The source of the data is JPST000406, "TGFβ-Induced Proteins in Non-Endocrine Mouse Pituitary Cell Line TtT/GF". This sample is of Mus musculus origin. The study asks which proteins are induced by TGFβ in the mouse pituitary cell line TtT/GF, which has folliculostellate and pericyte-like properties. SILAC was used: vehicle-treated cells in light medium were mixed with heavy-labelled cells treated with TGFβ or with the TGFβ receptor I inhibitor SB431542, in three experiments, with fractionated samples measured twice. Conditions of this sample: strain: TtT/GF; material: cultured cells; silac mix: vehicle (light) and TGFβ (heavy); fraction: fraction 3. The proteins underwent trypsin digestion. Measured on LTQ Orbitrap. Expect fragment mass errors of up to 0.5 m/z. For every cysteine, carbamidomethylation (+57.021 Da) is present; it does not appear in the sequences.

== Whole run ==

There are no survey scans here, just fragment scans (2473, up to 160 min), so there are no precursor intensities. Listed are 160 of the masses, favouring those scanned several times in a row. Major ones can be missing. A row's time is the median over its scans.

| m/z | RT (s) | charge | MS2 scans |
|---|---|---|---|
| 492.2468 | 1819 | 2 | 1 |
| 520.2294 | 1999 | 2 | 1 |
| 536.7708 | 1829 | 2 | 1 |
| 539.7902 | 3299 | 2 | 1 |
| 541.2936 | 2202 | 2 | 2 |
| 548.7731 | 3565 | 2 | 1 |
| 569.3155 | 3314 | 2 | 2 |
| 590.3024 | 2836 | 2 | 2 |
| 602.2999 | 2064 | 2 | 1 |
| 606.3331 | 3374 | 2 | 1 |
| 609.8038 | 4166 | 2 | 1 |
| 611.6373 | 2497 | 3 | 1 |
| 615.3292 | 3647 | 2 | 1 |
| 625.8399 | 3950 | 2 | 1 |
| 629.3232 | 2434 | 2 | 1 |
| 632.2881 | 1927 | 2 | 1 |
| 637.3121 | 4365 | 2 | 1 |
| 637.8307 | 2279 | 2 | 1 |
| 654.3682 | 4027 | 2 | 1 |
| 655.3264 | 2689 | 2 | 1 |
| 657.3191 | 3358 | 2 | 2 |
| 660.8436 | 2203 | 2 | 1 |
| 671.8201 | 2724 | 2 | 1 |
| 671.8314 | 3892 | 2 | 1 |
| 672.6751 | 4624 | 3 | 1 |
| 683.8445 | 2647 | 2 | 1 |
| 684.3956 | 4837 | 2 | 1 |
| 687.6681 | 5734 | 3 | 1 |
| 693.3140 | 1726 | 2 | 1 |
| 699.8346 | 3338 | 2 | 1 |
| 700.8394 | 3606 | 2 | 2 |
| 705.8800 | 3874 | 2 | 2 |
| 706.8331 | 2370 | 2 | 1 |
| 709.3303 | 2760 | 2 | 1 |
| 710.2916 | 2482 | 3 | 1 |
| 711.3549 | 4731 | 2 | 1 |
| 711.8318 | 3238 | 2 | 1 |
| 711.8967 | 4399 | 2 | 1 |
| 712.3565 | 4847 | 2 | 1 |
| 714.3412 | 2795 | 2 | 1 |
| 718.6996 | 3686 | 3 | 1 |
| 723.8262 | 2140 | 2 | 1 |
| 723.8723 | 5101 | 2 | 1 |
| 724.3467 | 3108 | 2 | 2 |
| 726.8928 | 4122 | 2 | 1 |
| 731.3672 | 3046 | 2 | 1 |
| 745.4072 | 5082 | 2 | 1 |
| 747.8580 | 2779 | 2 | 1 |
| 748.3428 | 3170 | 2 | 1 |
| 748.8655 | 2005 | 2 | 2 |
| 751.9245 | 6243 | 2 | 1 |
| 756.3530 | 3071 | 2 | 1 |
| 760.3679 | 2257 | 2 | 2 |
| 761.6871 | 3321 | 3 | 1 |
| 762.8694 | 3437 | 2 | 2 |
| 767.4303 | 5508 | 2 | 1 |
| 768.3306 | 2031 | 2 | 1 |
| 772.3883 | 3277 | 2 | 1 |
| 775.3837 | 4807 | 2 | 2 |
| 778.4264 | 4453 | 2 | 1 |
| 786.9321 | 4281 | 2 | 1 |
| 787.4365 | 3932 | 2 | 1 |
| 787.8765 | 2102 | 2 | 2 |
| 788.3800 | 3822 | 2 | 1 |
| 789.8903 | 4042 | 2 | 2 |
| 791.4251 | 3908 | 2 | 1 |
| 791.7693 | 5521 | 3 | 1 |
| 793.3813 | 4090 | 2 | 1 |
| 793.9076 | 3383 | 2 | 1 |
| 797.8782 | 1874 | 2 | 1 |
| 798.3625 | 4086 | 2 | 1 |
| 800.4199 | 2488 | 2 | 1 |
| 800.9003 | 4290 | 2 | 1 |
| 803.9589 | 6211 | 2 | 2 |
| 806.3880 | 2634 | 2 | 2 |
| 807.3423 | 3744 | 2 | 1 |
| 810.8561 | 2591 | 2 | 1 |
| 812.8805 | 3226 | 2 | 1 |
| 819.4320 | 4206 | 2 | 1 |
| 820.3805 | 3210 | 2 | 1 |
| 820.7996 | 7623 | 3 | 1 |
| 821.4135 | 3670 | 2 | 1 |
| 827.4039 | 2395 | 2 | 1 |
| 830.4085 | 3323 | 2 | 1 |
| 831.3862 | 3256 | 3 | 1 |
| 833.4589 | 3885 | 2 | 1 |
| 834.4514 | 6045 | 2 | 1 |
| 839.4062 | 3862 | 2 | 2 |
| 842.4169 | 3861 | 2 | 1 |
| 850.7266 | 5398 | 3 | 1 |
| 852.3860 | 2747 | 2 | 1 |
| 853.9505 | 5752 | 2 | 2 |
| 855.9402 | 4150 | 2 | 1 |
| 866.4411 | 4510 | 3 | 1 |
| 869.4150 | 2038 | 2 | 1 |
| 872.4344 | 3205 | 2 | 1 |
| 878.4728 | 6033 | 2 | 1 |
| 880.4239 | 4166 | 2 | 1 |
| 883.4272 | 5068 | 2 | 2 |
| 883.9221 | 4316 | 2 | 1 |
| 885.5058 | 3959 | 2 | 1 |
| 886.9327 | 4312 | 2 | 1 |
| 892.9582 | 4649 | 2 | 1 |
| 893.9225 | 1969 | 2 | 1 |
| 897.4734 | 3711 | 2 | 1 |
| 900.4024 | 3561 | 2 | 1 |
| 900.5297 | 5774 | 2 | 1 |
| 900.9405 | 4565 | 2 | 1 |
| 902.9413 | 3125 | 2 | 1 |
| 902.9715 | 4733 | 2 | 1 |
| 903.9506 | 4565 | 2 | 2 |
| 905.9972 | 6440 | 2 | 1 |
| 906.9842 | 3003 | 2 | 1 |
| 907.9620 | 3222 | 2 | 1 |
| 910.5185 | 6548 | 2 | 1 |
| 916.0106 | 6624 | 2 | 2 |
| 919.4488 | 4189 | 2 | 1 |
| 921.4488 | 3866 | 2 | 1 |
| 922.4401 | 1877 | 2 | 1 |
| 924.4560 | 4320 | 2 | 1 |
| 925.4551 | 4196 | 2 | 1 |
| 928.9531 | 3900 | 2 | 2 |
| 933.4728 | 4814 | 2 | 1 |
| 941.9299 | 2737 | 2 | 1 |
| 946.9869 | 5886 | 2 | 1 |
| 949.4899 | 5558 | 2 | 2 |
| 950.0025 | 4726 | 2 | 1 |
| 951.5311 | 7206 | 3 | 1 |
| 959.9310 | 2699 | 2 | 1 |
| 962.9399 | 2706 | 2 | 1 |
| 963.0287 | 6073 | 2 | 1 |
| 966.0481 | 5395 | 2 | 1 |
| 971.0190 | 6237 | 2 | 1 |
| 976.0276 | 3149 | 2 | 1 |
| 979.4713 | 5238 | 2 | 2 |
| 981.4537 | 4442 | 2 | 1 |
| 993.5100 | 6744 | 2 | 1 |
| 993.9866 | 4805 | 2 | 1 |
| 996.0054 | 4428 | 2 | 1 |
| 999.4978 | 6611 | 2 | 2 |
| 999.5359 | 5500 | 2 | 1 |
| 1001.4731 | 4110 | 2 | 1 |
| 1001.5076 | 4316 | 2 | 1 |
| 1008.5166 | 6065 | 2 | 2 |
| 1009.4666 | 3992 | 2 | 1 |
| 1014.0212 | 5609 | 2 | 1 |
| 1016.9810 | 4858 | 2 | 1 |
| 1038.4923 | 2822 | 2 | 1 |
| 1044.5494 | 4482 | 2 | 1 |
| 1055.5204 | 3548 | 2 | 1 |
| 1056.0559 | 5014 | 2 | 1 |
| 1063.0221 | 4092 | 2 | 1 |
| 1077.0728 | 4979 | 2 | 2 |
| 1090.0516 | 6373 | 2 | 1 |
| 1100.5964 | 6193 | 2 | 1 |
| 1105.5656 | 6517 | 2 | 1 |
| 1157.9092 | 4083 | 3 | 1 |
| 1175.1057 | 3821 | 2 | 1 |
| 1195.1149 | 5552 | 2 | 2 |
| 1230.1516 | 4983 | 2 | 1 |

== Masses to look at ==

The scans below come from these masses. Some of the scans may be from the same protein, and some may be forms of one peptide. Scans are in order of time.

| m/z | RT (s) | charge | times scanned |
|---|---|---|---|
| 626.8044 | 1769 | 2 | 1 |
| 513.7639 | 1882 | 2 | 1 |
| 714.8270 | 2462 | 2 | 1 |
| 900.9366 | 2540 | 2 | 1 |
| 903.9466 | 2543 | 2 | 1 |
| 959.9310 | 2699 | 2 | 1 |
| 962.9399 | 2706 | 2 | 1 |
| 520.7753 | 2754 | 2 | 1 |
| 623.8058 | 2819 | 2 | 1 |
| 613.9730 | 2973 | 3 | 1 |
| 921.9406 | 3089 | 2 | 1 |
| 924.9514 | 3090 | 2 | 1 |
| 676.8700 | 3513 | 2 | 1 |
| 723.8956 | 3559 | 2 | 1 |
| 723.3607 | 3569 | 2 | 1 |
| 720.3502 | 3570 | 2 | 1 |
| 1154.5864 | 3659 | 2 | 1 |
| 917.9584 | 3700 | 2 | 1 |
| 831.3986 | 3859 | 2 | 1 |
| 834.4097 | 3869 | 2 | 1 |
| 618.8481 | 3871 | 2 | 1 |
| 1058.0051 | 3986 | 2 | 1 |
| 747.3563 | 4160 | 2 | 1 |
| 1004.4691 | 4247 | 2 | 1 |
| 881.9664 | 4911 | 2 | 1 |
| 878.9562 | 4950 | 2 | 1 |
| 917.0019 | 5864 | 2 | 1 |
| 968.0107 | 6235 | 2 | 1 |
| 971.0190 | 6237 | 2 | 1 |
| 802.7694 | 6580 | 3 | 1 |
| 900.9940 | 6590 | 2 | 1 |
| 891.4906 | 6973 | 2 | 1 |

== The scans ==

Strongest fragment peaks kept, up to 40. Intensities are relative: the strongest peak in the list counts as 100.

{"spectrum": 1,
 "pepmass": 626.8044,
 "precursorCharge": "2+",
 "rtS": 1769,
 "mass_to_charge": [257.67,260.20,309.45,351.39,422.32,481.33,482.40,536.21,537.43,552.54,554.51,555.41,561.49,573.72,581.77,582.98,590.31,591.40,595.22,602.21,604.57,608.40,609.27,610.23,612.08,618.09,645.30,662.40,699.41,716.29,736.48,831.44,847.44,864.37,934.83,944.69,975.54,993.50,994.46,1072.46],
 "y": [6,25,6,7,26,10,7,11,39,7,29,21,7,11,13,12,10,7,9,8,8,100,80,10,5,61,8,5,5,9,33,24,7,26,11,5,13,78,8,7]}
Putative peptide: MQEQQADLQR[+6.0201] (confidence 99%)
Annotation:
| m/z | ion |
|---|---|
| 309.45 | y2 |
| 422.32 | y3 |
| 537.43 | y4 |
| 608.40 | y5 |
| 736.48 | y6 |
| 864.37 | y7 |
| 993.50 | y8 |
| 561.49 | y9^2 |
| 260.20 | b2 |
| 645.30 | b5 |
| 716.29 | b6 |
| 831.44 | b7 |
| 944.69 | b8 |
| 1072.46 | b9 |
| 590.31 | y5-H2O |
| 847.44 | y7-NH3 |
| 975.54 | y8-H2O |
| 552.54 | y9-H2O^2 |
| 699.41 | b6-NH3 |
| 618.09 | parent-H2O^2 |
| 994.46 | y8+i |

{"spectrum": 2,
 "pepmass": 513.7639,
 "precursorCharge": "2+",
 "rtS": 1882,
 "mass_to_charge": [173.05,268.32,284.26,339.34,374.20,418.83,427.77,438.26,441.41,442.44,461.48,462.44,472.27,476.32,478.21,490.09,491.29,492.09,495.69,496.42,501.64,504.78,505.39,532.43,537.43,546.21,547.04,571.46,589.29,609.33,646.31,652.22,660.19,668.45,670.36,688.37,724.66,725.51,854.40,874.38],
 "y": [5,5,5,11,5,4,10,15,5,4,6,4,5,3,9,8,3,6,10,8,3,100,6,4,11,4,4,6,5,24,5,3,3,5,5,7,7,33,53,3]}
Putative peptide: ATEGMVVADK[+6.0201] (confidence 99%)
Annotation:
| m/z | ion |
|---|---|
| 268.32 | y2 |
| 339.34 | y3 |
| 438.26 | y4 |
| 537.43 | y5 |
| 668.45 | y6 |
| 725.51 | y7 |
| 854.40 | y8 |
| 427.77 | y8^2 |
| 478.21 | y9^2 |
| 173.05 | b2 |
| 490.09 | b5 |
| 589.29 | b6 |
| 688.37 | b7 |
| 874.38 | b9 |
| 284.26 | b3-H2O |
| 472.27 | b5-H2O |
| 670.36 | b7-H2O |
| 504.78 | parent-H2O^2 |
| 491.29 | b5+i |

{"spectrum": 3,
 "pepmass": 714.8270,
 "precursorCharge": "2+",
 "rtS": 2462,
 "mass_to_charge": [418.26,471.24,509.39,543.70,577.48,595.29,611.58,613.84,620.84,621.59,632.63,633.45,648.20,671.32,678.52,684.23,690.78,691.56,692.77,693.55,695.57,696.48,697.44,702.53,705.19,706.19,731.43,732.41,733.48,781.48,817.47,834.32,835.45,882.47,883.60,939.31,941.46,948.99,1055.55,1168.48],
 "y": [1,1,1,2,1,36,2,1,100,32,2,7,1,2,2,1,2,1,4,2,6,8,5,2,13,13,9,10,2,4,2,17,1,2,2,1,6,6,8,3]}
Putative peptide: YPLNCADPTSER[+6.0201] (confidence 99%)
Annotation:
| m/z | ion |
|---|---|
| 595.29 | y5 |
| 781.48 | y7 |
| 941.46 | y8 |
| 1055.55 | y9 |
| 1168.48 | y10 |
| 633.45 | y11^2 |
| 834.32 | b7 |
| 706.19 | parent-H2O^2 |
| 835.45 | b7+i |

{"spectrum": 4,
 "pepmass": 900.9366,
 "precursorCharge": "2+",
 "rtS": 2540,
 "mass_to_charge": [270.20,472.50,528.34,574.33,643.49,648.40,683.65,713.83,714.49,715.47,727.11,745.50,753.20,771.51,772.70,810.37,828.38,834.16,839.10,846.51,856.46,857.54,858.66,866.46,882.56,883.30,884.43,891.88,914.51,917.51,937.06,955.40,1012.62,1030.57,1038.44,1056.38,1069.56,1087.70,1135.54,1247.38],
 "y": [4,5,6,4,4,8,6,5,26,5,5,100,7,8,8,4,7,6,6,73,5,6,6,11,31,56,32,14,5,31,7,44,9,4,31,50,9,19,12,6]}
Putative peptide: AAAASAAEAGIATPGTEGER (confidence 90%)
Annotation:
| m/z | ion |
|---|---|
| 648.40 | y6 |
| 745.50 | y7 |
| 846.51 | y8 |
| 917.51 | y9 |
| 1030.57 | y10 |
| 1087.70 | y11 |
| 643.49 | b8 |
| 714.49 | b9 |
| 771.51 | b10 |
| 955.40 | b12 |
| 1056.38 | b13 |
| 574.33 | y5-NH3 |
| 828.38 | y8-H2O |
| 1012.62 | y10-H2O |
| 1069.56 | y11-H2O |
| 866.46 | b11-H2O |
| 1135.54 | b14-H2O |
| 891.88 | parent-H2O^2 |

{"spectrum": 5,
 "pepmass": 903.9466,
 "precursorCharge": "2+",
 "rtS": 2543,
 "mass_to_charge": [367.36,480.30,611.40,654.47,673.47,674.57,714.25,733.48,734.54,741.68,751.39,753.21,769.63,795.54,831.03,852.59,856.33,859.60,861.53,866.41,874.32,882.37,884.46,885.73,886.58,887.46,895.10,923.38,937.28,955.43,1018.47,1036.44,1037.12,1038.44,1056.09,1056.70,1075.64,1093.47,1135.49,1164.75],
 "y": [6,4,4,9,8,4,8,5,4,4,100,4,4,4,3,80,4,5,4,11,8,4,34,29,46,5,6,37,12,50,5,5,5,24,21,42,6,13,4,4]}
Relative to scan 4, this peptide measures about 6.02 Da heavier. Recurring here: that scan's b9, b12 and b13. Moved by the same mass: that scan's y6 to 654.47, y7 to 751.39, y8 to 852.59, y9 to 923.38, y10 to 1036.44.
Putative peptide: AAAASAAEAGIATPGTEGER[+6.0201] (confidence 90%)
Annotation:
| m/z | ion |
|---|---|
| 367.36 | y3 |
| 654.47 | y6 |
| 751.39 | y7 |
| 852.59 | y8 |
| 923.38 | y9 |
| 1036.44 | y10 |
| 1093.47 | y11 |
| 1164.75 | y12 |
| 714.25 | b9 |
| 884.46 | b11 |
| 955.43 | b12 |
| 1056.70 | b13 |
| 733.48 | y7-H2O |
| 1018.47 | y10-H2O |
| 1075.64 | y11-H2O |
| 866.41 | b11-H2O |
| 937.28 | b12-H2O |
| 1038.44 | b13-H2O |
| 1135.49 | b14-H2O |
| 895.10 | parent-H2O^2 |

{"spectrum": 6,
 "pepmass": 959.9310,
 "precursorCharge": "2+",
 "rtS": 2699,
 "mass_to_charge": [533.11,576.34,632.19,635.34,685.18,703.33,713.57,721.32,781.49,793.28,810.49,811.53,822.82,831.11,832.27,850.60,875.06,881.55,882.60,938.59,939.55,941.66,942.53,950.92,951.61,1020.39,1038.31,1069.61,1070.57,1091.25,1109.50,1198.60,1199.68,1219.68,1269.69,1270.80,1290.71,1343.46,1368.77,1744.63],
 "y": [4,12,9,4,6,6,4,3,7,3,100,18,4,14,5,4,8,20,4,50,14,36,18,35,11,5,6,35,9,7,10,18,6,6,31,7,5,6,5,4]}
Putative peptide: EEYEVAEMGAPHGSASVR (confidence 99%)
Annotation:
| m/z | ion |
|---|---|
| 576.34 | y6 |
| 713.57 | y7 |
| 810.49 | y8 |
| 881.55 | y9 |
| 938.59 | y10 |
| 1069.61 | y11 |
| 1198.60 | y12 |
| 1269.69 | y13 |
| 635.34 | y13^2 |
| 1368.77 | y14 |
| 685.18 | y14^2 |
| 831.11 | y16^2 |
| 721.32 | b6 |
| 850.60 | b7 |
| 1109.50 | b10 |
| 533.11 | b4-H2O |
| 632.19 | b5-H2O |
| 703.33 | b6-H2O |
| 1020.39 | b9-H2O |
| 950.92 | parent-H2O^2 |
| 811.53 | y8+i |
| 882.60 | y9+i |
| 939.55 | y10+i |
| 1070.57 | y11+i |
| 1199.68 | y12+i |
| 1270.80 | y13+i |

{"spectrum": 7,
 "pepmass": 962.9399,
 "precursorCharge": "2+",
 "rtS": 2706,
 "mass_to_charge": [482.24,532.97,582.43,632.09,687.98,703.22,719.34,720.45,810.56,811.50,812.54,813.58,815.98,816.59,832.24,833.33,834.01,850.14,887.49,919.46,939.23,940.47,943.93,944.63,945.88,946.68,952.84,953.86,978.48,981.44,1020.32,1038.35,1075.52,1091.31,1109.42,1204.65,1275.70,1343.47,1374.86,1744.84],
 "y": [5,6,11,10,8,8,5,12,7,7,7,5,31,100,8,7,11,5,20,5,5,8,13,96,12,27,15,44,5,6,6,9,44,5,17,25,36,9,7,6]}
Relative to scan 6, the neutral mass is about 6.02 Da heavier. Shared peaks include that scan's b7 and b10. Moved by the same mass: that scan's y6 to 582.43, y7 to 719.34, y8 to 816.59, y9 to 887.49, y10 to 944.63.
Putative peptide: EEYEVAEMGAPHGSASVR[+6.0201] (confidence 99%)
Annotation:
| m/z | ion |
|---|---|
| 582.43 | y6 |
| 719.34 | y7 |
| 816.59 | y8 |
| 887.49 | y9 |
| 944.63 | y10 |
| 1075.52 | y11 |
| 1204.65 | y12 |
| 1275.70 | y13 |
| 1374.86 | y14 |
| 687.98 | y14^2 |
| 834.01 | y16^2 |
| 850.14 | b7 |
| 981.44 | b8 |
| 1038.35 | b9 |
| 1109.42 | b10 |
| 1343.47 | b12 |
| 1744.84 | b17 |
| 532.97 | b4-H2O |
| 632.09 | b5-H2O |
| 703.22 | b6-H2O |
| 832.24 | b7-H2O |
| 1020.32 | b9-H2O |
| 1091.31 | b10-H2O |
| 953.86 | parent-H2O^2 |

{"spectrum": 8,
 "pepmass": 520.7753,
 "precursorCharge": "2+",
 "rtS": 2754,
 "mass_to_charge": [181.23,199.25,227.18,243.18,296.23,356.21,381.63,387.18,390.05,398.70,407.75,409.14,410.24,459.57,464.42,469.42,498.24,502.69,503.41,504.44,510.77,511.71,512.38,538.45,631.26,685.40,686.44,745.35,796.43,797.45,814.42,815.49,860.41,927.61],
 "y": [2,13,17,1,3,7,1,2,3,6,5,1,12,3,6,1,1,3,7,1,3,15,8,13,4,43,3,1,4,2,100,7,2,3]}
Putative peptide: LLEFQNDR[+6.0201] (confidence 99%)
Annotation:
| m/z | ion |
|---|---|
| 181.23 | y1 |
| 296.23 | y2 |
| 410.24 | y3 |
| 538.45 | y4 |
| 685.40 | y5 |
| 814.42 | y6 |
| 407.75 | y6^2 |
| 927.61 | y7 |
| 464.42 | y7^2 |
| 227.18 | b2 |
| 356.21 | b3 |
| 503.41 | b4 |
| 631.26 | b5 |
| 745.35 | b6 |
| 860.41 | b7 |
| 796.43 | y6-H2O |
| 199.25 | a2 |
| 511.71 | parent-H2O^2 |
| 504.44 | b4+i |
| 686.44 | y5+i |
| 815.49 | y6+i |

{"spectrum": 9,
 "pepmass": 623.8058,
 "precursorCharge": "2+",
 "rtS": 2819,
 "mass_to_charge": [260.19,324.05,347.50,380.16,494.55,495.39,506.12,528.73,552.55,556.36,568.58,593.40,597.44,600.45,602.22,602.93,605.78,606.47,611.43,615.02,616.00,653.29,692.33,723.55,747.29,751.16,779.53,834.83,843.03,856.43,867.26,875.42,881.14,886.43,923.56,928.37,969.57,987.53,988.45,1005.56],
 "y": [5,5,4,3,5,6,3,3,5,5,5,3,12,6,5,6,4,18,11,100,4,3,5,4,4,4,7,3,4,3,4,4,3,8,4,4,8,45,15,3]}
Putative peptide: MQTYEVDLNK[+6.0201] (confidence 99%)
Annotation:
| m/z | ion |
|---|---|
| 380.16 | y3 |
| 495.39 | y4 |
| 723.55 | y6 |
| 886.43 | y7 |
| 987.53 | y8 |
| 260.19 | b2 |
| 653.29 | b5 |
| 867.26 | b7 |
| 969.57 | y8-H2O |
| 506.12 | b4-H2O |
| 615.02 | parent-H2O^2 |
| 988.45 | y8+i |

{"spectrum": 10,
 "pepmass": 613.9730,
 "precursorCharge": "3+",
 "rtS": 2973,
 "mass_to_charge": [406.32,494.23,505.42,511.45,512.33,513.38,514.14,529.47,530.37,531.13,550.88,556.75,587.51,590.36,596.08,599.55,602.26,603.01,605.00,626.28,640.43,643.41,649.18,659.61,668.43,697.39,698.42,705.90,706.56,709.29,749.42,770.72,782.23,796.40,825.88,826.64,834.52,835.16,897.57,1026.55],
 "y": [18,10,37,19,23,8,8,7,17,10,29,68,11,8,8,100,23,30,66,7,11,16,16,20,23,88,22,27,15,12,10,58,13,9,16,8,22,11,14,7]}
Putative peptide: GDQENVHPDVMLVQPR[+6.0201] (confidence 99%)
Annotation:
| m/z | ion |
|---|---|
| 406.32 | y3 |
| 505.42 | y4 |
| 749.42 | y6 |
| 599.55 | y10^2 |
| 649.18 | y11^2 |
| 705.90 | y12^2 |
| 770.72 | y13^2 |
| 834.52 | y14^2 |
| 556.75 | y14^3 |
| 643.41 | b6 |
| 668.43 | b12^2 |
| 782.23 | b14^2 |
| 626.28 | b6-NH3 |
| 603.01 | b11-H2O^2 |
| 659.61 | b12-H2O^2 |

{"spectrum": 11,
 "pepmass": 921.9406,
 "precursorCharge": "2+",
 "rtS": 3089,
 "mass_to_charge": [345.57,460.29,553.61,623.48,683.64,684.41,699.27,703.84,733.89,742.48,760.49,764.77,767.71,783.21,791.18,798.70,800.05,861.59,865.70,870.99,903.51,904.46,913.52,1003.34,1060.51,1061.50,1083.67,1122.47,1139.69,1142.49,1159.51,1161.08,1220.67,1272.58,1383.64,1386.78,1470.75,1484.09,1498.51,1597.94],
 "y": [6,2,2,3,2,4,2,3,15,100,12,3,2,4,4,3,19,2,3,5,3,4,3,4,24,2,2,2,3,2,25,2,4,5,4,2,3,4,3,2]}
Putative peptide: IMDPNIVGNEHYDVAR (confidence 99%)
Annotation:
| m/z | ion |
|---|---|
| 460.29 | y4 |
| 623.48 | y5 |
| 760.49 | y6 |
| 1003.34 | y8 |
| 1060.51 | y9 |
| 1159.51 | y10 |
| 1272.58 | y11 |
| 742.48 | y13^2 |
| 800.05 | y14^2 |
| 865.70 | y15^2 |
| 684.41 | b6 |
| 783.21 | b7 |
| 1083.67 | b10 |
| 1220.67 | b11 |
| 1383.64 | b12 |
| 1498.51 | b13 |
| 1470.75 | a13 |
| 1061.50 | y9+i |

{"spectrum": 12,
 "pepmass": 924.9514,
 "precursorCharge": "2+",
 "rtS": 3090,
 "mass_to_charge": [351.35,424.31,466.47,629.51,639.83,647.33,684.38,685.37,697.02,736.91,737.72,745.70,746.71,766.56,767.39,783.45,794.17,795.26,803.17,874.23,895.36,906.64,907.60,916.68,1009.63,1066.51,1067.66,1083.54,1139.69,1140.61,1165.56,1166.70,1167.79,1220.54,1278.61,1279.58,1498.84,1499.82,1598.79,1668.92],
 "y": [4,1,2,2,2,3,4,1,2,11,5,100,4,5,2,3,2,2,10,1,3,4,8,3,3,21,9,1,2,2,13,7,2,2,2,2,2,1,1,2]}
Against scan 11, the neutral mass is about 6.02 Da heavier. Shared peaks include scan 11's b6, b7, b10 and b11. Shifted by that mass: scan 11's y4 to 466.47, y5 to 629.51, y8 to 1009.63, y9 to 1066.51, y10 to 1165.56.
Putative peptide: IMDPNIVGNEHYDVAR[+6.0201] (confidence 99%)
Annotation:
| m/z | ion |
|---|---|
| 351.35 | y3 |
| 466.47 | y4 |
| 629.51 | y5 |
| 895.36 | y7 |
| 1009.63 | y8 |
| 1066.51 | y9 |
| 1165.56 | y10 |
| 639.83 | y11^2 |
| 745.70 | y13^2 |
| 803.17 | y14^2 |
| 684.38 | b6 |
| 783.45 | b7 |
| 1083.54 | b10 |
| 1220.54 | b11 |
| 1668.92 | b15 |
| 794.17 | y14-H2O^2 |
| 685.37 | b6+i |
| 1067.66 | y9+i |
| 1166.70 | y10+i |

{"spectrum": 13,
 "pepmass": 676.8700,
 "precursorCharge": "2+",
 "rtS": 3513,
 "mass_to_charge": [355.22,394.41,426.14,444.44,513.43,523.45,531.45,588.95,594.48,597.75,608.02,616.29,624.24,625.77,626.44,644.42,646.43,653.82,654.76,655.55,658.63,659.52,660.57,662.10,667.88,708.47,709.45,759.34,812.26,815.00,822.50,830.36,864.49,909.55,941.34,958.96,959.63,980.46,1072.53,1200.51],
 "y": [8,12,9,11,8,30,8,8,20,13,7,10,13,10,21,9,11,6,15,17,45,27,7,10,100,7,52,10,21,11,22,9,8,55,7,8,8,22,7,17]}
Putative peptide: SATLASIDAELQK[+6.0201] (confidence 99%)
Annotation:
| m/z | ion |
|---|---|
| 394.41 | y3 |
| 523.45 | y4 |
| 594.48 | y5 |
| 709.45 | y6 |
| 822.50 | y7 |
| 909.55 | y8 |
| 980.46 | y9 |
| 444.44 | b5 |
| 531.45 | b6 |
| 644.42 | b7 |
| 759.34 | b8 |
| 830.36 | b9 |
| 959.63 | b10 |
| 1072.53 | b11 |
| 1200.51 | b12 |
| 588.95 | y11-H2O^2 |
| 426.14 | b5-H2O |
| 513.43 | b6-H2O |
| 626.44 | b7-H2O |
| 941.34 | b10-H2O |
| 355.22 | b4-H2O or y6^2 |
| 667.88 | parent-H2O^2 |

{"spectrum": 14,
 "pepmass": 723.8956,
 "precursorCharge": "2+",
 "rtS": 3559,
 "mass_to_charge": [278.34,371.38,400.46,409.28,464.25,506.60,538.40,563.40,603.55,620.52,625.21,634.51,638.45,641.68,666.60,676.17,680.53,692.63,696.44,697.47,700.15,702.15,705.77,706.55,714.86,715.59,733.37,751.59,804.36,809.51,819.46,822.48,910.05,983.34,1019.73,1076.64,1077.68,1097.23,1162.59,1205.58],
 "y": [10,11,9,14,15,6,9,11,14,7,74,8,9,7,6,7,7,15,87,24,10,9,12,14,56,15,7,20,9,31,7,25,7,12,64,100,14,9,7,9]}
Putative peptide: AGIEGPLLASEVER[+6.0201] (confidence 99%)
Annotation:
| m/z | ion |
|---|---|
| 409.28 | y3 |
| 538.40 | y4 |
| 625.21 | y5 |
| 696.44 | y6 |
| 809.51 | y7 |
| 1019.73 | y9 |
| 1076.64 | y10 |
| 1205.58 | y11 |
| 603.55 | y11^2 |
| 371.38 | b4 |
| 638.45 | b7 |
| 751.59 | b8 |
| 822.48 | b9 |
| 620.52 | b7-H2O |
| 733.37 | b8-H2O |
| 714.86 | parent-H2O^2 |
| 697.47 | y6+i |
| 1077.68 | y10+i |

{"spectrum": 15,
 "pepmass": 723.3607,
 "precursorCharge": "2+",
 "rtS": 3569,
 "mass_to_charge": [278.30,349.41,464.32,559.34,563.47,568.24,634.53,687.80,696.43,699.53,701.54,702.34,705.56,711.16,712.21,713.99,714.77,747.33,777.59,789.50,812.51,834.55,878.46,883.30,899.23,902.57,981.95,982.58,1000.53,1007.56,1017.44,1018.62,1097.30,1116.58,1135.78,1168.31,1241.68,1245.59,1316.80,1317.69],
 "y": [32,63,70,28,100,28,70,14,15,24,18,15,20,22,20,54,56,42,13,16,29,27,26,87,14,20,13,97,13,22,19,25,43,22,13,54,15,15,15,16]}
Putative peptide: FYQEMLAVDAPR[+6.0201] (confidence 99%)
Annotation:
| m/z | ion |
|---|---|
| 278.30 | y2 |
| 349.41 | y3 |
| 464.32 | y4 |
| 563.47 | y5 |
| 634.53 | y6 |
| 747.33 | y7 |
| 878.46 | y8 |
| 1007.56 | y9 |
| 1135.78 | y10 |
| 568.24 | b4 |
| 699.53 | b5 |
| 812.51 | b6 |
| 883.30 | b7 |
| 982.58 | b8 |
| 714.77 | parent-H2O^2 |

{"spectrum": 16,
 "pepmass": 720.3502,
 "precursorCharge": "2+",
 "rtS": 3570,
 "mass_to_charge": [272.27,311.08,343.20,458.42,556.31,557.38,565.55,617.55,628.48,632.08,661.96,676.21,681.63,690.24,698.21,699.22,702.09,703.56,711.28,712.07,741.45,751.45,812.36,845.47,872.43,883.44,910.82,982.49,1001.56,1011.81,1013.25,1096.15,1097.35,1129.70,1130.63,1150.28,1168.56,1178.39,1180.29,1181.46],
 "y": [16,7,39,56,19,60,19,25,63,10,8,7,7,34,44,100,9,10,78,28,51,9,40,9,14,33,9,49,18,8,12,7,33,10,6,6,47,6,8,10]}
Compared with scan 15, the neutral mass is about 6.02 Da lighter. Shared peaks include scan 15's b5, b6, b7 and b8. Shifted by that mass: scan 15's y2 to 272.27, y3 to 343.20, y4 to 458.42, y5 to 557.38, y6 to 628.48.
Putative peptide: FYQEMLAVDAPR (confidence 99%)
Annotation:
| m/z | ion |
|---|---|
| 272.27 | y2 |
| 343.20 | y3 |
| 458.42 | y4 |
| 557.38 | y5 |
| 628.48 | y6 |
| 741.45 | y7 |
| 872.43 | y8 |
| 1001.56 | y9 |
| 1129.70 | y10 |
| 565.55 | y10^2 |
| 311.08 | b2 |
| 699.22 | b5 |
| 812.36 | b6 |
| 883.44 | b7 |
| 982.49 | b8 |
| 1168.56 | b10 |
| 556.31 | y10-H2O^2 |
| 711.28 | parent-H2O^2 |
| 1130.63 | y10+i |

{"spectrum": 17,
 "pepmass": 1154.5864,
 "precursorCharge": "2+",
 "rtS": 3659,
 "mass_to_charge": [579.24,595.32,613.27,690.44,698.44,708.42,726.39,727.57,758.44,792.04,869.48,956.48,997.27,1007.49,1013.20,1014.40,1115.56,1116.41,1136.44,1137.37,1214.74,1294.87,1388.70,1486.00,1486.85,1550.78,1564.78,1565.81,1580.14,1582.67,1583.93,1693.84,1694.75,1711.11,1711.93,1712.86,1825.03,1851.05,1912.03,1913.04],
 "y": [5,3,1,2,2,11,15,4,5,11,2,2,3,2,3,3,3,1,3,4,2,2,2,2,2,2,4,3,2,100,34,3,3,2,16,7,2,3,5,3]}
Putative peptide: SPVISIEPPSSTVQQGQDASFK[+6.0201] (confidence 99%)
Annotation:
| m/z | ion |
|---|---|
| 758.44 | y7 |
| 1214.74 | y11 |
| 1582.67 | y15 |
| 792.04 | y15^2 |
| 1711.93 | y16 |
| 1912.03 | y18 |
| 956.48 | y18^2 |
| 1013.20 | y19^2 |
| 726.39 | b7 |
| 1294.87 | b13 |
| 1550.78 | b15 |
| 1851.05 | b18 |
| 1564.78 | y15-H2O |
| 1693.84 | y16-H2O |
| 1694.75 | y16-NH3 |
| 579.24 | b6-H2O |
| 708.42 | b7-H2O |
| 727.57 | b7+i |
| 1712.86 | y16+i |
| 1913.04 | y18+i |

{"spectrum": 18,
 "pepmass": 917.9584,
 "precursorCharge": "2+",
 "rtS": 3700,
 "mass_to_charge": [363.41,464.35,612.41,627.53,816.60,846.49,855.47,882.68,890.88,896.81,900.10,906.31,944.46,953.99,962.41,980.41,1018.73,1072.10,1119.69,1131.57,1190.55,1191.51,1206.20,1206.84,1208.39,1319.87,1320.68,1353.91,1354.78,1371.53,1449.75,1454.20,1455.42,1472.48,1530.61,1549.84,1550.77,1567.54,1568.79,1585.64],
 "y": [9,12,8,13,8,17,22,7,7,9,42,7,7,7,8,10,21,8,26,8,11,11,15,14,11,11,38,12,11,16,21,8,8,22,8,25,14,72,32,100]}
Putative peptide: ASNLENSTYDLYTIPK[+6.0201] (confidence 99%)
Annotation:
| m/z | ion |
|---|---|
| 363.41 | y3 |
| 464.35 | y4 |
| 627.53 | y5 |
| 855.47 | y7 |
| 1018.73 | y8 |
| 1119.69 | y9 |
| 1206.84 | y10 |
| 1320.68 | y11 |
| 1449.75 | y12 |
| 882.68 | y15^2 |
| 980.41 | b9 |
| 1208.39 | b11 |
| 1371.53 | b12 |
| 1472.48 | b13 |
| 1585.64 | b14 |
| 612.41 | b6-NH3 |
| 962.41 | b9-H2O |
| 1190.55 | b11-H2O |
| 1191.51 | b11-NH3 |
| 1567.54 | b14-H2O |
| 1568.79 | b14-NH3 |

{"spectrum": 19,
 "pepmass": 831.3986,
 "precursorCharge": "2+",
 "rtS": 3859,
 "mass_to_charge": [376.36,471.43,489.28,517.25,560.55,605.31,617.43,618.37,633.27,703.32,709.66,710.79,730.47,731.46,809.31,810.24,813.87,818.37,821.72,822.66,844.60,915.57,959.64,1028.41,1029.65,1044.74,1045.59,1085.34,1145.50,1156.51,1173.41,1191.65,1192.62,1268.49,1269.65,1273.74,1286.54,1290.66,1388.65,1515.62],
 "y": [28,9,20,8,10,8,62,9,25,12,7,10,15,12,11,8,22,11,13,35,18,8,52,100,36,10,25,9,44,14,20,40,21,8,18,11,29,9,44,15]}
Putative peptide: ICDQWDNLGALTQK (confidence 99%)
Annotation:
| m/z | ion |
|---|---|
| 376.36 | y3 |
| 560.55 | y5 |
| 617.43 | y6 |
| 730.47 | y7 |
| 844.60 | y8 |
| 959.64 | y9 |
| 1145.50 | y10 |
| 1273.74 | y11 |
| 1388.65 | y12 |
| 517.25 | b4 |
| 703.32 | b5 |
| 818.37 | b6 |
| 1045.59 | b8 |
| 1173.41 | b10 |
| 1286.54 | b11 |
| 1515.62 | b13 |
| 915.57 | b7-NH3 |
| 1028.41 | b8-NH3 |
| 1085.34 | b9-NH3 |
| 1156.51 | b10-NH3 |
| 1268.49 | b11-H2O |
| 1269.65 | b11-NH3 |
| 471.43 | y9-H2O^2 or y4-H2O |
| 489.28 | y4 or a4 |
| 822.66 | parent-H2O^2 |
| 618.37 | y6+i |

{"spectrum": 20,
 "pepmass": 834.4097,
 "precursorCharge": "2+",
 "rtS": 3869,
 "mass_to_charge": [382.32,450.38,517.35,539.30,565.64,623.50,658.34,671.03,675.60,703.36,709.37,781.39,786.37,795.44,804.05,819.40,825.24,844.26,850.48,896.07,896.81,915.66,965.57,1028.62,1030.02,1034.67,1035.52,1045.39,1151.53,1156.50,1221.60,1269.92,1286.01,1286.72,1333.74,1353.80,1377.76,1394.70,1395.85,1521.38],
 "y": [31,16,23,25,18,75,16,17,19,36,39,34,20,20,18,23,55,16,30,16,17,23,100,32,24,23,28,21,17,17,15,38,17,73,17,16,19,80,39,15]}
Compared with scan 19, the neutral mass is about 6.02 Da heavier. The peaks in common include that scan's b4, b5, b8 and b11. Moved by the same mass: scan 19's y3 to 382.32, y6 to 623.50, y8 to 850.48, y9 to 965.57, y10 to 1151.53.
Putative peptide: ICDQWDNLGALTQK[+6.0201] (confidence 90%)
Annotation:
| m/z | ion |
|---|---|
| 382.32 | y3 |
| 623.50 | y6 |
| 850.48 | y8 |
| 965.57 | y9 |
| 1151.53 | y10 |
| 1394.70 | y12 |
| 517.35 | b4 |
| 703.36 | b5 |
| 1045.39 | b8 |
| 1286.72 | b11 |
| 1377.76 | y12-NH3 |
| 1156.50 | b10-NH3 |
| 825.24 | parent-H2O^2 |
| 1395.85 | y12+i |

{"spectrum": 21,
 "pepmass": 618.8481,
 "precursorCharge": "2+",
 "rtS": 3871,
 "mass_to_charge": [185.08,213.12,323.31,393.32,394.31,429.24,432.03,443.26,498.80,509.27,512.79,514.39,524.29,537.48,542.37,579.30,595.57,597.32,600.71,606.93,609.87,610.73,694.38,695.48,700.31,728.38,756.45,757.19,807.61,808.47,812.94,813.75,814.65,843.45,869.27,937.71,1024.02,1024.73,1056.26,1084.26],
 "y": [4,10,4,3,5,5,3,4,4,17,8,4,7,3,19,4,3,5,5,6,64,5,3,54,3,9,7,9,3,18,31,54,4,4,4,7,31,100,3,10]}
Putative peptide: LVSELWDAGIK[+6.0201] (confidence 99%)
Annotation:
| m/z | ion |
|---|---|
| 323.31 | y3 |
| 394.31 | y4 |
| 509.27 | y5 |
| 695.48 | y6 |
| 808.47 | y7 |
| 1024.73 | y9 |
| 512.79 | y9^2 |
| 213.12 | b2 |
| 429.24 | b4 |
| 542.37 | b5 |
| 728.38 | b6 |
| 843.45 | b7 |
| 524.29 | b5-H2O |
| 185.08 | a2 |
| 514.39 | a5 |
| 609.87 | parent-H2O^2 |

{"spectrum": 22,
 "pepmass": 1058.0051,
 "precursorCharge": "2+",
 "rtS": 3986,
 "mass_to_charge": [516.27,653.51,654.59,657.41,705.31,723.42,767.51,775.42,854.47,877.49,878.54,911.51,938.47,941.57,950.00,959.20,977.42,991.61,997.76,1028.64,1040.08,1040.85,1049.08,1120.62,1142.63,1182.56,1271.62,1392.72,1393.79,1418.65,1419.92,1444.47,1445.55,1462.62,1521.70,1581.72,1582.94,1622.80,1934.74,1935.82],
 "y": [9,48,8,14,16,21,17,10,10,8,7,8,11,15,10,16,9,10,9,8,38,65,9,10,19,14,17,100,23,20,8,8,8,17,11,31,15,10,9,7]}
Putative peptide: VGDYVYFENSSSNPYLVR[+6.0201] (confidence 99%)
Annotation:
| m/z | ion |
|---|---|
| 653.51 | y5 |
| 767.51 | y6 |
| 854.47 | y7 |
| 941.57 | y8 |
| 1028.64 | y9 |
| 1142.63 | y10 |
| 1271.62 | y11 |
| 1418.65 | y12 |
| 1581.72 | y13 |
| 1462.62 | b13 |
| 1934.74 | b17 |
| 516.27 | b5-H2O |
| 1444.47 | b13-H2O |
| 1445.55 | b13-NH3 |
| 1049.08 | parent-H2O^2 |
| 654.59 | y5+i |
| 1935.82 | b17+i |

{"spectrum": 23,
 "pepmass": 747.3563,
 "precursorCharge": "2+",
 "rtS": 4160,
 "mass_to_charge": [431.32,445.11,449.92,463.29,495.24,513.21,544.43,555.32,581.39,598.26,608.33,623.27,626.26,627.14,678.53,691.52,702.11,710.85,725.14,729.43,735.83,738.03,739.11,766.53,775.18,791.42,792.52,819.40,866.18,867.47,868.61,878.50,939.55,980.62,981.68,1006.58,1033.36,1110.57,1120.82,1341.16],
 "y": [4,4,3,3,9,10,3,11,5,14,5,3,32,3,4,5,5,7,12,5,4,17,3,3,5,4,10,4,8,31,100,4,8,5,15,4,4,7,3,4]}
Putative peptide: YGYEIPVDMLCK[+6.0201] (confidence 75%)
Annotation:
| m/z | ion |
|---|---|
| 868.61 | y7 |
| 981.68 | y8 |
| 1110.57 | y9 |
| 513.21 | b4 |
| 626.26 | b5 |
| 495.24 | b4-H2O |
| 608.33 | b5-H2O |
| 598.26 | a5 |
| 738.03 | parent-H2O^2 |
| 627.14 | b5+i |

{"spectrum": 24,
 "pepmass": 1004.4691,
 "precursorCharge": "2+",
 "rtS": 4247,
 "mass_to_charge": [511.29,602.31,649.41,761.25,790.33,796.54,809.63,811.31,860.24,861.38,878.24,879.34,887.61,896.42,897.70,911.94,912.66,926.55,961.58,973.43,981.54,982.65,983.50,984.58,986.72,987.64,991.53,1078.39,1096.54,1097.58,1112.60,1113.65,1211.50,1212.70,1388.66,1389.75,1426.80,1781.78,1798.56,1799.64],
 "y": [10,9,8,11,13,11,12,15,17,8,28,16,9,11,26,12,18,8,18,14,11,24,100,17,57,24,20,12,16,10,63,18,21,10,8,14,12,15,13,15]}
Putative peptide: SFMESGGTVLSTNWSDVGK[+6.0201] (confidence 90%)
Annotation:
| m/z | ion |
|---|---|
| 511.29 | y5 |
| 811.31 | y7 |
| 912.66 | y8 |
| 1112.60 | y10 |
| 1211.50 | y11 |
| 1426.80 | y14 |
| 887.61 | y17^2 |
| 896.42 | b9 |
| 1096.54 | b11 |
| 1798.56 | b17 |
| 991.53 | b10-H2O |
| 1078.39 | b11-H2O |
| 1781.78 | b17-NH3 |
| 981.54 | y9-H2O or a10 |
| 1097.58 | b11+i |
| 1113.65 | y10+i |
| 1212.70 | y11+i |
| 1799.64 | b17+i |

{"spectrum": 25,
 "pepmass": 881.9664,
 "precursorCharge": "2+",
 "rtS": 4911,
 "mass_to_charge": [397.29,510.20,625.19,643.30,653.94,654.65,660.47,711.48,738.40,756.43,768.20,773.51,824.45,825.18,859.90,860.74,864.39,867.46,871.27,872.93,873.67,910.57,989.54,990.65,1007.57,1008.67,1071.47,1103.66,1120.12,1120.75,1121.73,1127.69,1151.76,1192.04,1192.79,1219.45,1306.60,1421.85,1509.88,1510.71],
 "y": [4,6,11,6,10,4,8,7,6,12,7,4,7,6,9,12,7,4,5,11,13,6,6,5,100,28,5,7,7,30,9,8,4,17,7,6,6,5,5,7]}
Putative peptide: DLLDSVLPHLYNETK[+6.0201] (confidence 99%)
Annotation:
| m/z | ion |
|---|---|
| 660.47 | y5 |
| 773.51 | y6 |
| 910.57 | y7 |
| 1007.57 | y8 |
| 1120.75 | y9 |
| 1306.60 | y11 |
| 653.94 | y11^2 |
| 1421.85 | y12 |
| 711.48 | y12^2 |
| 768.20 | y13^2 |
| 824.45 | y14^2 |
| 756.43 | b7 |
| 1509.88 | b13 |
| 989.54 | y8-H2O |
| 738.40 | b7-H2O |
| 625.19 | b6-H2O or b11-H2O^2 |
| 872.93 | parent-H2O^2 |
| 1008.67 | y8+i |
| 1121.73 | y9+i |

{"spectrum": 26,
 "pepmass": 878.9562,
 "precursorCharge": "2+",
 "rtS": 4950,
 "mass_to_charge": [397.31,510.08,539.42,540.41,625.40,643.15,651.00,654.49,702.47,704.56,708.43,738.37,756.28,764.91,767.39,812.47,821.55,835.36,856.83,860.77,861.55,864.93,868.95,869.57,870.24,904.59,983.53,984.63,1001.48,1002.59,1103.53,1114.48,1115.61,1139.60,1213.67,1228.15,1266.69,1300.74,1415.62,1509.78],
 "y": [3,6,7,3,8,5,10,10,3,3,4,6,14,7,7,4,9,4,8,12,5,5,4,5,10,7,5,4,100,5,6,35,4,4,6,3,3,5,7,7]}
Against scan 25, the neutral mass is about 6.02 Da lighter. Shared peaks include that scan's b7 and b13. Moved by the same mass: that scan's y5 to 654.49, y6 to 767.39, y7 to 904.59, y8 to 1001.48, y9 to 1114.48.
Putative peptide: DLLDSVLPHLYNETK (confidence 99%)
Annotation:
| m/z | ion |
|---|---|
| 654.49 | y5 |
| 767.39 | y6 |
| 904.59 | y7 |
| 1001.48 | y8 |
| 1114.48 | y9 |
| 1213.67 | y10 |
| 1300.74 | y11 |
| 651.00 | y11^2 |
| 1415.62 | y12 |
| 708.43 | y12^2 |
| 764.91 | y13^2 |
| 821.55 | y14^2 |
| 643.15 | b6 |
| 756.28 | b7 |
| 1103.53 | b10 |
| 1266.69 | b11 |
| 1509.78 | b13 |
| 983.53 | y8-H2O |
| 625.40 | b6-H2O |
| 738.37 | b7-H2O |
| 835.36 | b8-H2O |
| 870.24 | parent-H2O^2 |
| 984.63 | y8-H2O+i |
| 1002.59 | y8+i |
| 1115.61 | y9+i |

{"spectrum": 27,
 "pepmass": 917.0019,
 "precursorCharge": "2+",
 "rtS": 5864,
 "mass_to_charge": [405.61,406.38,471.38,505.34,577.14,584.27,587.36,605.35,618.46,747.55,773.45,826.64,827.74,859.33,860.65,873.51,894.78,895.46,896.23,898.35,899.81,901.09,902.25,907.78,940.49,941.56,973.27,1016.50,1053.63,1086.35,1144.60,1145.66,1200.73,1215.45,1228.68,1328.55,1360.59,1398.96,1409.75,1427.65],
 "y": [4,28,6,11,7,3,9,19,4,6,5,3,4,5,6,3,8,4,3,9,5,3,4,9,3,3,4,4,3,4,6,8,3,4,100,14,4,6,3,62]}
Putative peptide: GMVFGIPDGVLELVPQR[+6.0201] (confidence 99%)
Annotation:
| m/z | ion |
|---|---|
| 406.38 | y3 |
| 505.34 | y4 |
| 618.46 | y5 |
| 747.55 | y6 |
| 860.65 | y7 |
| 1016.50 | y9 |
| 1228.68 | y11 |
| 1398.96 | y13 |
| 773.45 | y14^2 |
| 605.35 | b6 |
| 1215.45 | b12 |
| 1328.55 | b13 |
| 1427.65 | b14 |
| 587.36 | b6-H2O |
| 1409.75 | b14-H2O |
| 907.78 | parent-H2O^2 |

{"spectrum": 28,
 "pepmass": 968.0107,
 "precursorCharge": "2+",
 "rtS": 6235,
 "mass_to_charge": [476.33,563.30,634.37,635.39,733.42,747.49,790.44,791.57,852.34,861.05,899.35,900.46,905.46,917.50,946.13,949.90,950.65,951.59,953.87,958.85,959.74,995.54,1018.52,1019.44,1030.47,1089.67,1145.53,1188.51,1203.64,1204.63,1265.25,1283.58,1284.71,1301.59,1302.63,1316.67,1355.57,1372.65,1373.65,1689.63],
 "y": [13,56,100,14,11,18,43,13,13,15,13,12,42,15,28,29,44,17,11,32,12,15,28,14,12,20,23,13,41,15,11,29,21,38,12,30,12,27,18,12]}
Putative peptide: LTFSGLLNALDGVASTEAR (confidence 99%)
Annotation:
| m/z | ion |
|---|---|
| 476.33 | y4 |
| 563.30 | y5 |
| 634.37 | y6 |
| 733.42 | y7 |
| 790.44 | y8 |
| 905.46 | y9 |
| 1018.52 | y10 |
| 1089.67 | y11 |
| 1203.64 | y12 |
| 1316.67 | y13 |
| 861.05 | y17^2 |
| 917.50 | b9 |
| 1030.47 | b10 |
| 1145.53 | b11 |
| 1301.59 | b13 |
| 1372.65 | b14 |
| 958.85 | parent-H2O^2 |
| 635.39 | y6+i |
| 791.57 | y8+i |
| 1019.44 | y10+i |
| 1204.63 | y12+i |
| 1302.63 | b13+i |
| 1373.65 | b14+i |

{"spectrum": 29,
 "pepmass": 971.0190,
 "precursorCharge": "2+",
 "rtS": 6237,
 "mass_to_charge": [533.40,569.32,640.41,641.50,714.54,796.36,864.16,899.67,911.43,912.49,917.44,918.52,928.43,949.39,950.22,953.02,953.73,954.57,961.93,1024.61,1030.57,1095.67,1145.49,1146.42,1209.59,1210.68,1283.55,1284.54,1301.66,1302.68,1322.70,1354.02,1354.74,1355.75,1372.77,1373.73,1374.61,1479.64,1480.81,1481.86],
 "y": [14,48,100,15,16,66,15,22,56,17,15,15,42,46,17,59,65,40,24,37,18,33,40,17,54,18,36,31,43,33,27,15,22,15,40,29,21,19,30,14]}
Compared with scan 28, the neutral mass is about 6.02 Da heavier. Shared peaks include scan 28's b9, b10, b11, b13 and b14. Shifted by that mass: scan 28's y5 to 569.32, y6 to 640.41, y8 to 796.36, y9 to 911.43, y10 to 1024.61.
Putative peptide: LTFSGLLNALDGVASTEAR[+6.0201] (confidence 99%)
Annotation:
| m/z | ion |
|---|---|
| 569.32 | y5 |
| 640.41 | y6 |
| 796.36 | y8 |
| 911.43 | y9 |
| 1024.61 | y10 |
| 1095.67 | y11 |
| 1209.59 | y12 |
| 1322.70 | y13 |
| 864.16 | y17^2 |
| 917.44 | b9 |
| 1030.57 | b10 |
| 1145.49 | b11 |
| 1301.66 | b13 |
| 1372.77 | b14 |
| 714.54 | b7-H2O |
| 1354.74 | b14-H2O |
| 961.93 | parent-H2O^2 |
| 641.50 | y6+i |
| 912.49 | y9+i |
| 1146.42 | b11+i |
| 1210.68 | y12+i |
| 1302.68 | b13+i |
| 1373.73 | b14+i |

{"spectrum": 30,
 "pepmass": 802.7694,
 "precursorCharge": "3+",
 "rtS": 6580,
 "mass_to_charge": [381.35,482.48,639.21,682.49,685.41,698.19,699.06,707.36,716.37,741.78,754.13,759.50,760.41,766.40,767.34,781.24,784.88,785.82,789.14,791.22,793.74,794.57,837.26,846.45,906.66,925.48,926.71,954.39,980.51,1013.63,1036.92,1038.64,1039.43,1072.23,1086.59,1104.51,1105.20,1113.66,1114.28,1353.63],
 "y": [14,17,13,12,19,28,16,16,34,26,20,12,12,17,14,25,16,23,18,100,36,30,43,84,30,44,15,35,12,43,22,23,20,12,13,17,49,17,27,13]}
Putative peptide: QLTEMLPSILNQLGADSLTSLR[+6.0201] (confidence 90%)
Annotation:
| m/z | ion |
|---|---|
| 381.35 | y3 |
| 482.48 | y4 |
| 682.49 | y6 |
| 925.48 | y9 |
| 1038.64 | y10 |
| 754.13 | y14^2 |
| 846.45 | y16^2 |
| 716.37 | b6 |
| 741.78 | b13^2 |
| 906.66 | b17^2 |
| 1113.66 | b21^2 |
| 954.39 | b18-H2O^2 |
| 1104.51 | b21-H2O^2 |
| 1013.63 | b9 or b19^2 |

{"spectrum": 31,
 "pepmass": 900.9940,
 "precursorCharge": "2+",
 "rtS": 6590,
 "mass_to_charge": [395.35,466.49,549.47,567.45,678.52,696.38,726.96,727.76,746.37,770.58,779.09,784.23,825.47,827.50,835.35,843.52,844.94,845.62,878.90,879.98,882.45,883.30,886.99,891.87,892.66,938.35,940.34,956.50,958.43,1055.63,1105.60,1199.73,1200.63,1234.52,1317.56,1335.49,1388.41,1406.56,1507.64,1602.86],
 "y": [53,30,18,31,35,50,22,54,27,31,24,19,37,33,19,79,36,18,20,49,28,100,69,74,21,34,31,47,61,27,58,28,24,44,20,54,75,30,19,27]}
Putative peptide: TVM[+15.9949]DLAVVLFETATLR[+6.0201] (confidence 99%)
Annotation:
| m/z | ion |
|---|---|
| 395.35 | y3 |
| 466.49 | y4 |
| 567.45 | y5 |
| 696.38 | y6 |
| 843.52 | y7 |
| 956.50 | y8 |
| 1055.63 | y9 |
| 727.76 | y13^2 |
| 746.37 | b7 |
| 845.62 | b8 |
| 958.43 | b9 |
| 1105.60 | b10 |
| 1234.52 | b11 |
| 1335.49 | b12 |
| 1406.56 | b13 |
| 1507.64 | b14 |
| 549.47 | y5-H2O |
| 827.50 | b8-H2O |
| 1317.56 | b12-H2O |
| 1602.86 | b15-H2O |
| 891.87 | parent-H2O^2 |

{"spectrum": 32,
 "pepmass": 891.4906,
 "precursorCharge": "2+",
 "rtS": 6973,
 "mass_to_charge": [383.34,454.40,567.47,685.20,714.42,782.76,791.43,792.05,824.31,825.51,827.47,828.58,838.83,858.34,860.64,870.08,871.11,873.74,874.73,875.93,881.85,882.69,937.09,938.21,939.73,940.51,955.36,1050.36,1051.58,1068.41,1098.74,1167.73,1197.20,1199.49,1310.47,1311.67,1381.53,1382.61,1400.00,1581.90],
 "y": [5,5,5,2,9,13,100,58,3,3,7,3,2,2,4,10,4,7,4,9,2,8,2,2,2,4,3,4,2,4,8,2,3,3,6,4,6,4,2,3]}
Putative peptide: SIPDAMNLILFLATEK[+6.0201] (confidence 99%)
Annotation:
| m/z | ion |
|---|---|
| 383.34 | y3 |
| 454.40 | y4 |
| 567.47 | y5 |
| 714.42 | y6 |
| 827.47 | y7 |
| 940.51 | y8 |
| 1167.73 | y10 |
| 1581.90 | y14 |
| 791.43 | y14^2 |
| 955.36 | b9 |
| 1068.41 | b10 |
| 1400.00 | b13 |
| 782.76 | y14-H2O^2 |
| 824.31 | b8-H2O |
| 825.51 | b8-NH3 |
| 882.69 | parent-H2O^2 |
| 828.58 | y7+i |

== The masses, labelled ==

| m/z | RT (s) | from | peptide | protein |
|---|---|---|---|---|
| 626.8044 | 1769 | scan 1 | MQEQQADLQR[+6.0201] | Dctn1 |
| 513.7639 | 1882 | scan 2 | ATEGMVVADK[+6.0201] | Psmb7 |
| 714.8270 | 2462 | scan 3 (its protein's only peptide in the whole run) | YPLNCADPTSER[+6.0201] | Ptpn11 (rests on one peptide) |
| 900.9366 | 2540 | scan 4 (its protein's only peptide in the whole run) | AAAASAAEAGIATPGTEGER | Psmd4 (or a close relative) (rests on one peptide) |
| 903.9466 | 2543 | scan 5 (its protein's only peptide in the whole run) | AAAASAAEAGIATPGTEGER[+6.0201] | Psmd4 (or a close relative) (rests on one peptide) |
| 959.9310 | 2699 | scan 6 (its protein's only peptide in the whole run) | EEYEVAEMGAPHGSASVR | Ifitm3 (rests on one peptide) |
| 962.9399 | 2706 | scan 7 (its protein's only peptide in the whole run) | EEYEVAEMGAPHGSASVR[+6.0201] | Ifitm3 (rests on one peptide) |
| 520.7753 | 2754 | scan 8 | LLEFQNDR[+6.0201] | Ftl1 |
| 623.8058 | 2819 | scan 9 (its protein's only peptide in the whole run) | MQTYEVDLNK[+6.0201] | Sdhb (rests on one peptide) |
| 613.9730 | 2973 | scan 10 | GDQENVHPDVMLVQPR[+6.0201] | Kpnb1 |
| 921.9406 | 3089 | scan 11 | IMDPNIVGNEHYDVAR | Atp5f1b |
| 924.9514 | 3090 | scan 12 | IMDPNIVGNEHYDVAR[+6.0201] | Atp5f1b |
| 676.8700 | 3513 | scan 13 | SATLASIDAELQK[+6.0201] | Kif5b |
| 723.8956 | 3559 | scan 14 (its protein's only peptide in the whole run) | AGIEGPLLASEVER[+6.0201] | Son (rests on one peptide) |
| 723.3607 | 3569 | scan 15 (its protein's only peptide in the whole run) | FYQEMLAVDAPR[+6.0201] | Ide (rests on one peptide) |
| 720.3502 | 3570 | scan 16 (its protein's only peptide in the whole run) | FYQEMLAVDAPR | Ide (rests on one peptide) |
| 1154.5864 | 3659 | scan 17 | SPVISIEPPSSTVQQGQDASFK[+6.0201] | Hspg2 |
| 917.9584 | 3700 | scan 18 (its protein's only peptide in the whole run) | ASNLENSTYDLYTIPK[+6.0201] | Copa (rests on one peptide) |
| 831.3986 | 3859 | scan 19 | ICDQWDNLGALTQK | Actn1 |
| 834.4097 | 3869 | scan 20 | ICDQWDNLGALTQK[+6.0201] | Actn1 |
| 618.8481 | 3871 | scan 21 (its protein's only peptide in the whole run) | LVSELWDAGIK[+6.0201] | Hars1 (rests on one peptide) |
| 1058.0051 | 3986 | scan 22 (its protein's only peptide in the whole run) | VGDYVYFENSSSNPYLVR[+6.0201] | Mta2 (rests on one peptide) |
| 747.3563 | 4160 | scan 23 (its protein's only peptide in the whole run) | YGYEIPVDMLCK[+6.0201] (uncertain) | Psma6, if the peptide is right (rests on one peptide) |
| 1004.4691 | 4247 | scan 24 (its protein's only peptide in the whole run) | SFMESGGTVLSTNWSDVGK[+6.0201] | Sugt1 (rests on one peptide) |
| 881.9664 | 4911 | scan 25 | DLLDSVLPHLYNETK[+6.0201] | Cand1 |
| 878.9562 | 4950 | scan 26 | DLLDSVLPHLYNETK | Cand1 |
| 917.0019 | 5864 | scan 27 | GMVFGIPDGVLELVPQR[+6.0201] | Hspg2 |
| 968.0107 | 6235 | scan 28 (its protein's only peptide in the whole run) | LTFSGLLNALDGVASTEAR | Bcs1l (rests on one peptide) |
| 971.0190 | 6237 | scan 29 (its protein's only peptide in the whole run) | LTFSGLLNALDGVASTEAR[+6.0201] | Bcs1l (rests on one peptide) |
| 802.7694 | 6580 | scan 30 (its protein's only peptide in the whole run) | QLTEMLPSILNQLGADSLTSLR[+6.0201] | Btf3 (rests on one peptide) |
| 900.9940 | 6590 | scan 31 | TVM[+15.9949]DLAVVLFETATLR[+6.0201] | Hsp90b1 |
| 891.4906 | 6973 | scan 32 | SIPDAMNLILFLATEK[+6.0201] | Lrpprc |

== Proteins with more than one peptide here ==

- Scans 17 and 27: 2 peptides of Basement membrane-specific heparan sulfate proteoglycan core protein (Hspg2, E9PZ16). These scans cover residues 486-502 and 3018-3039 of its 4383 residues.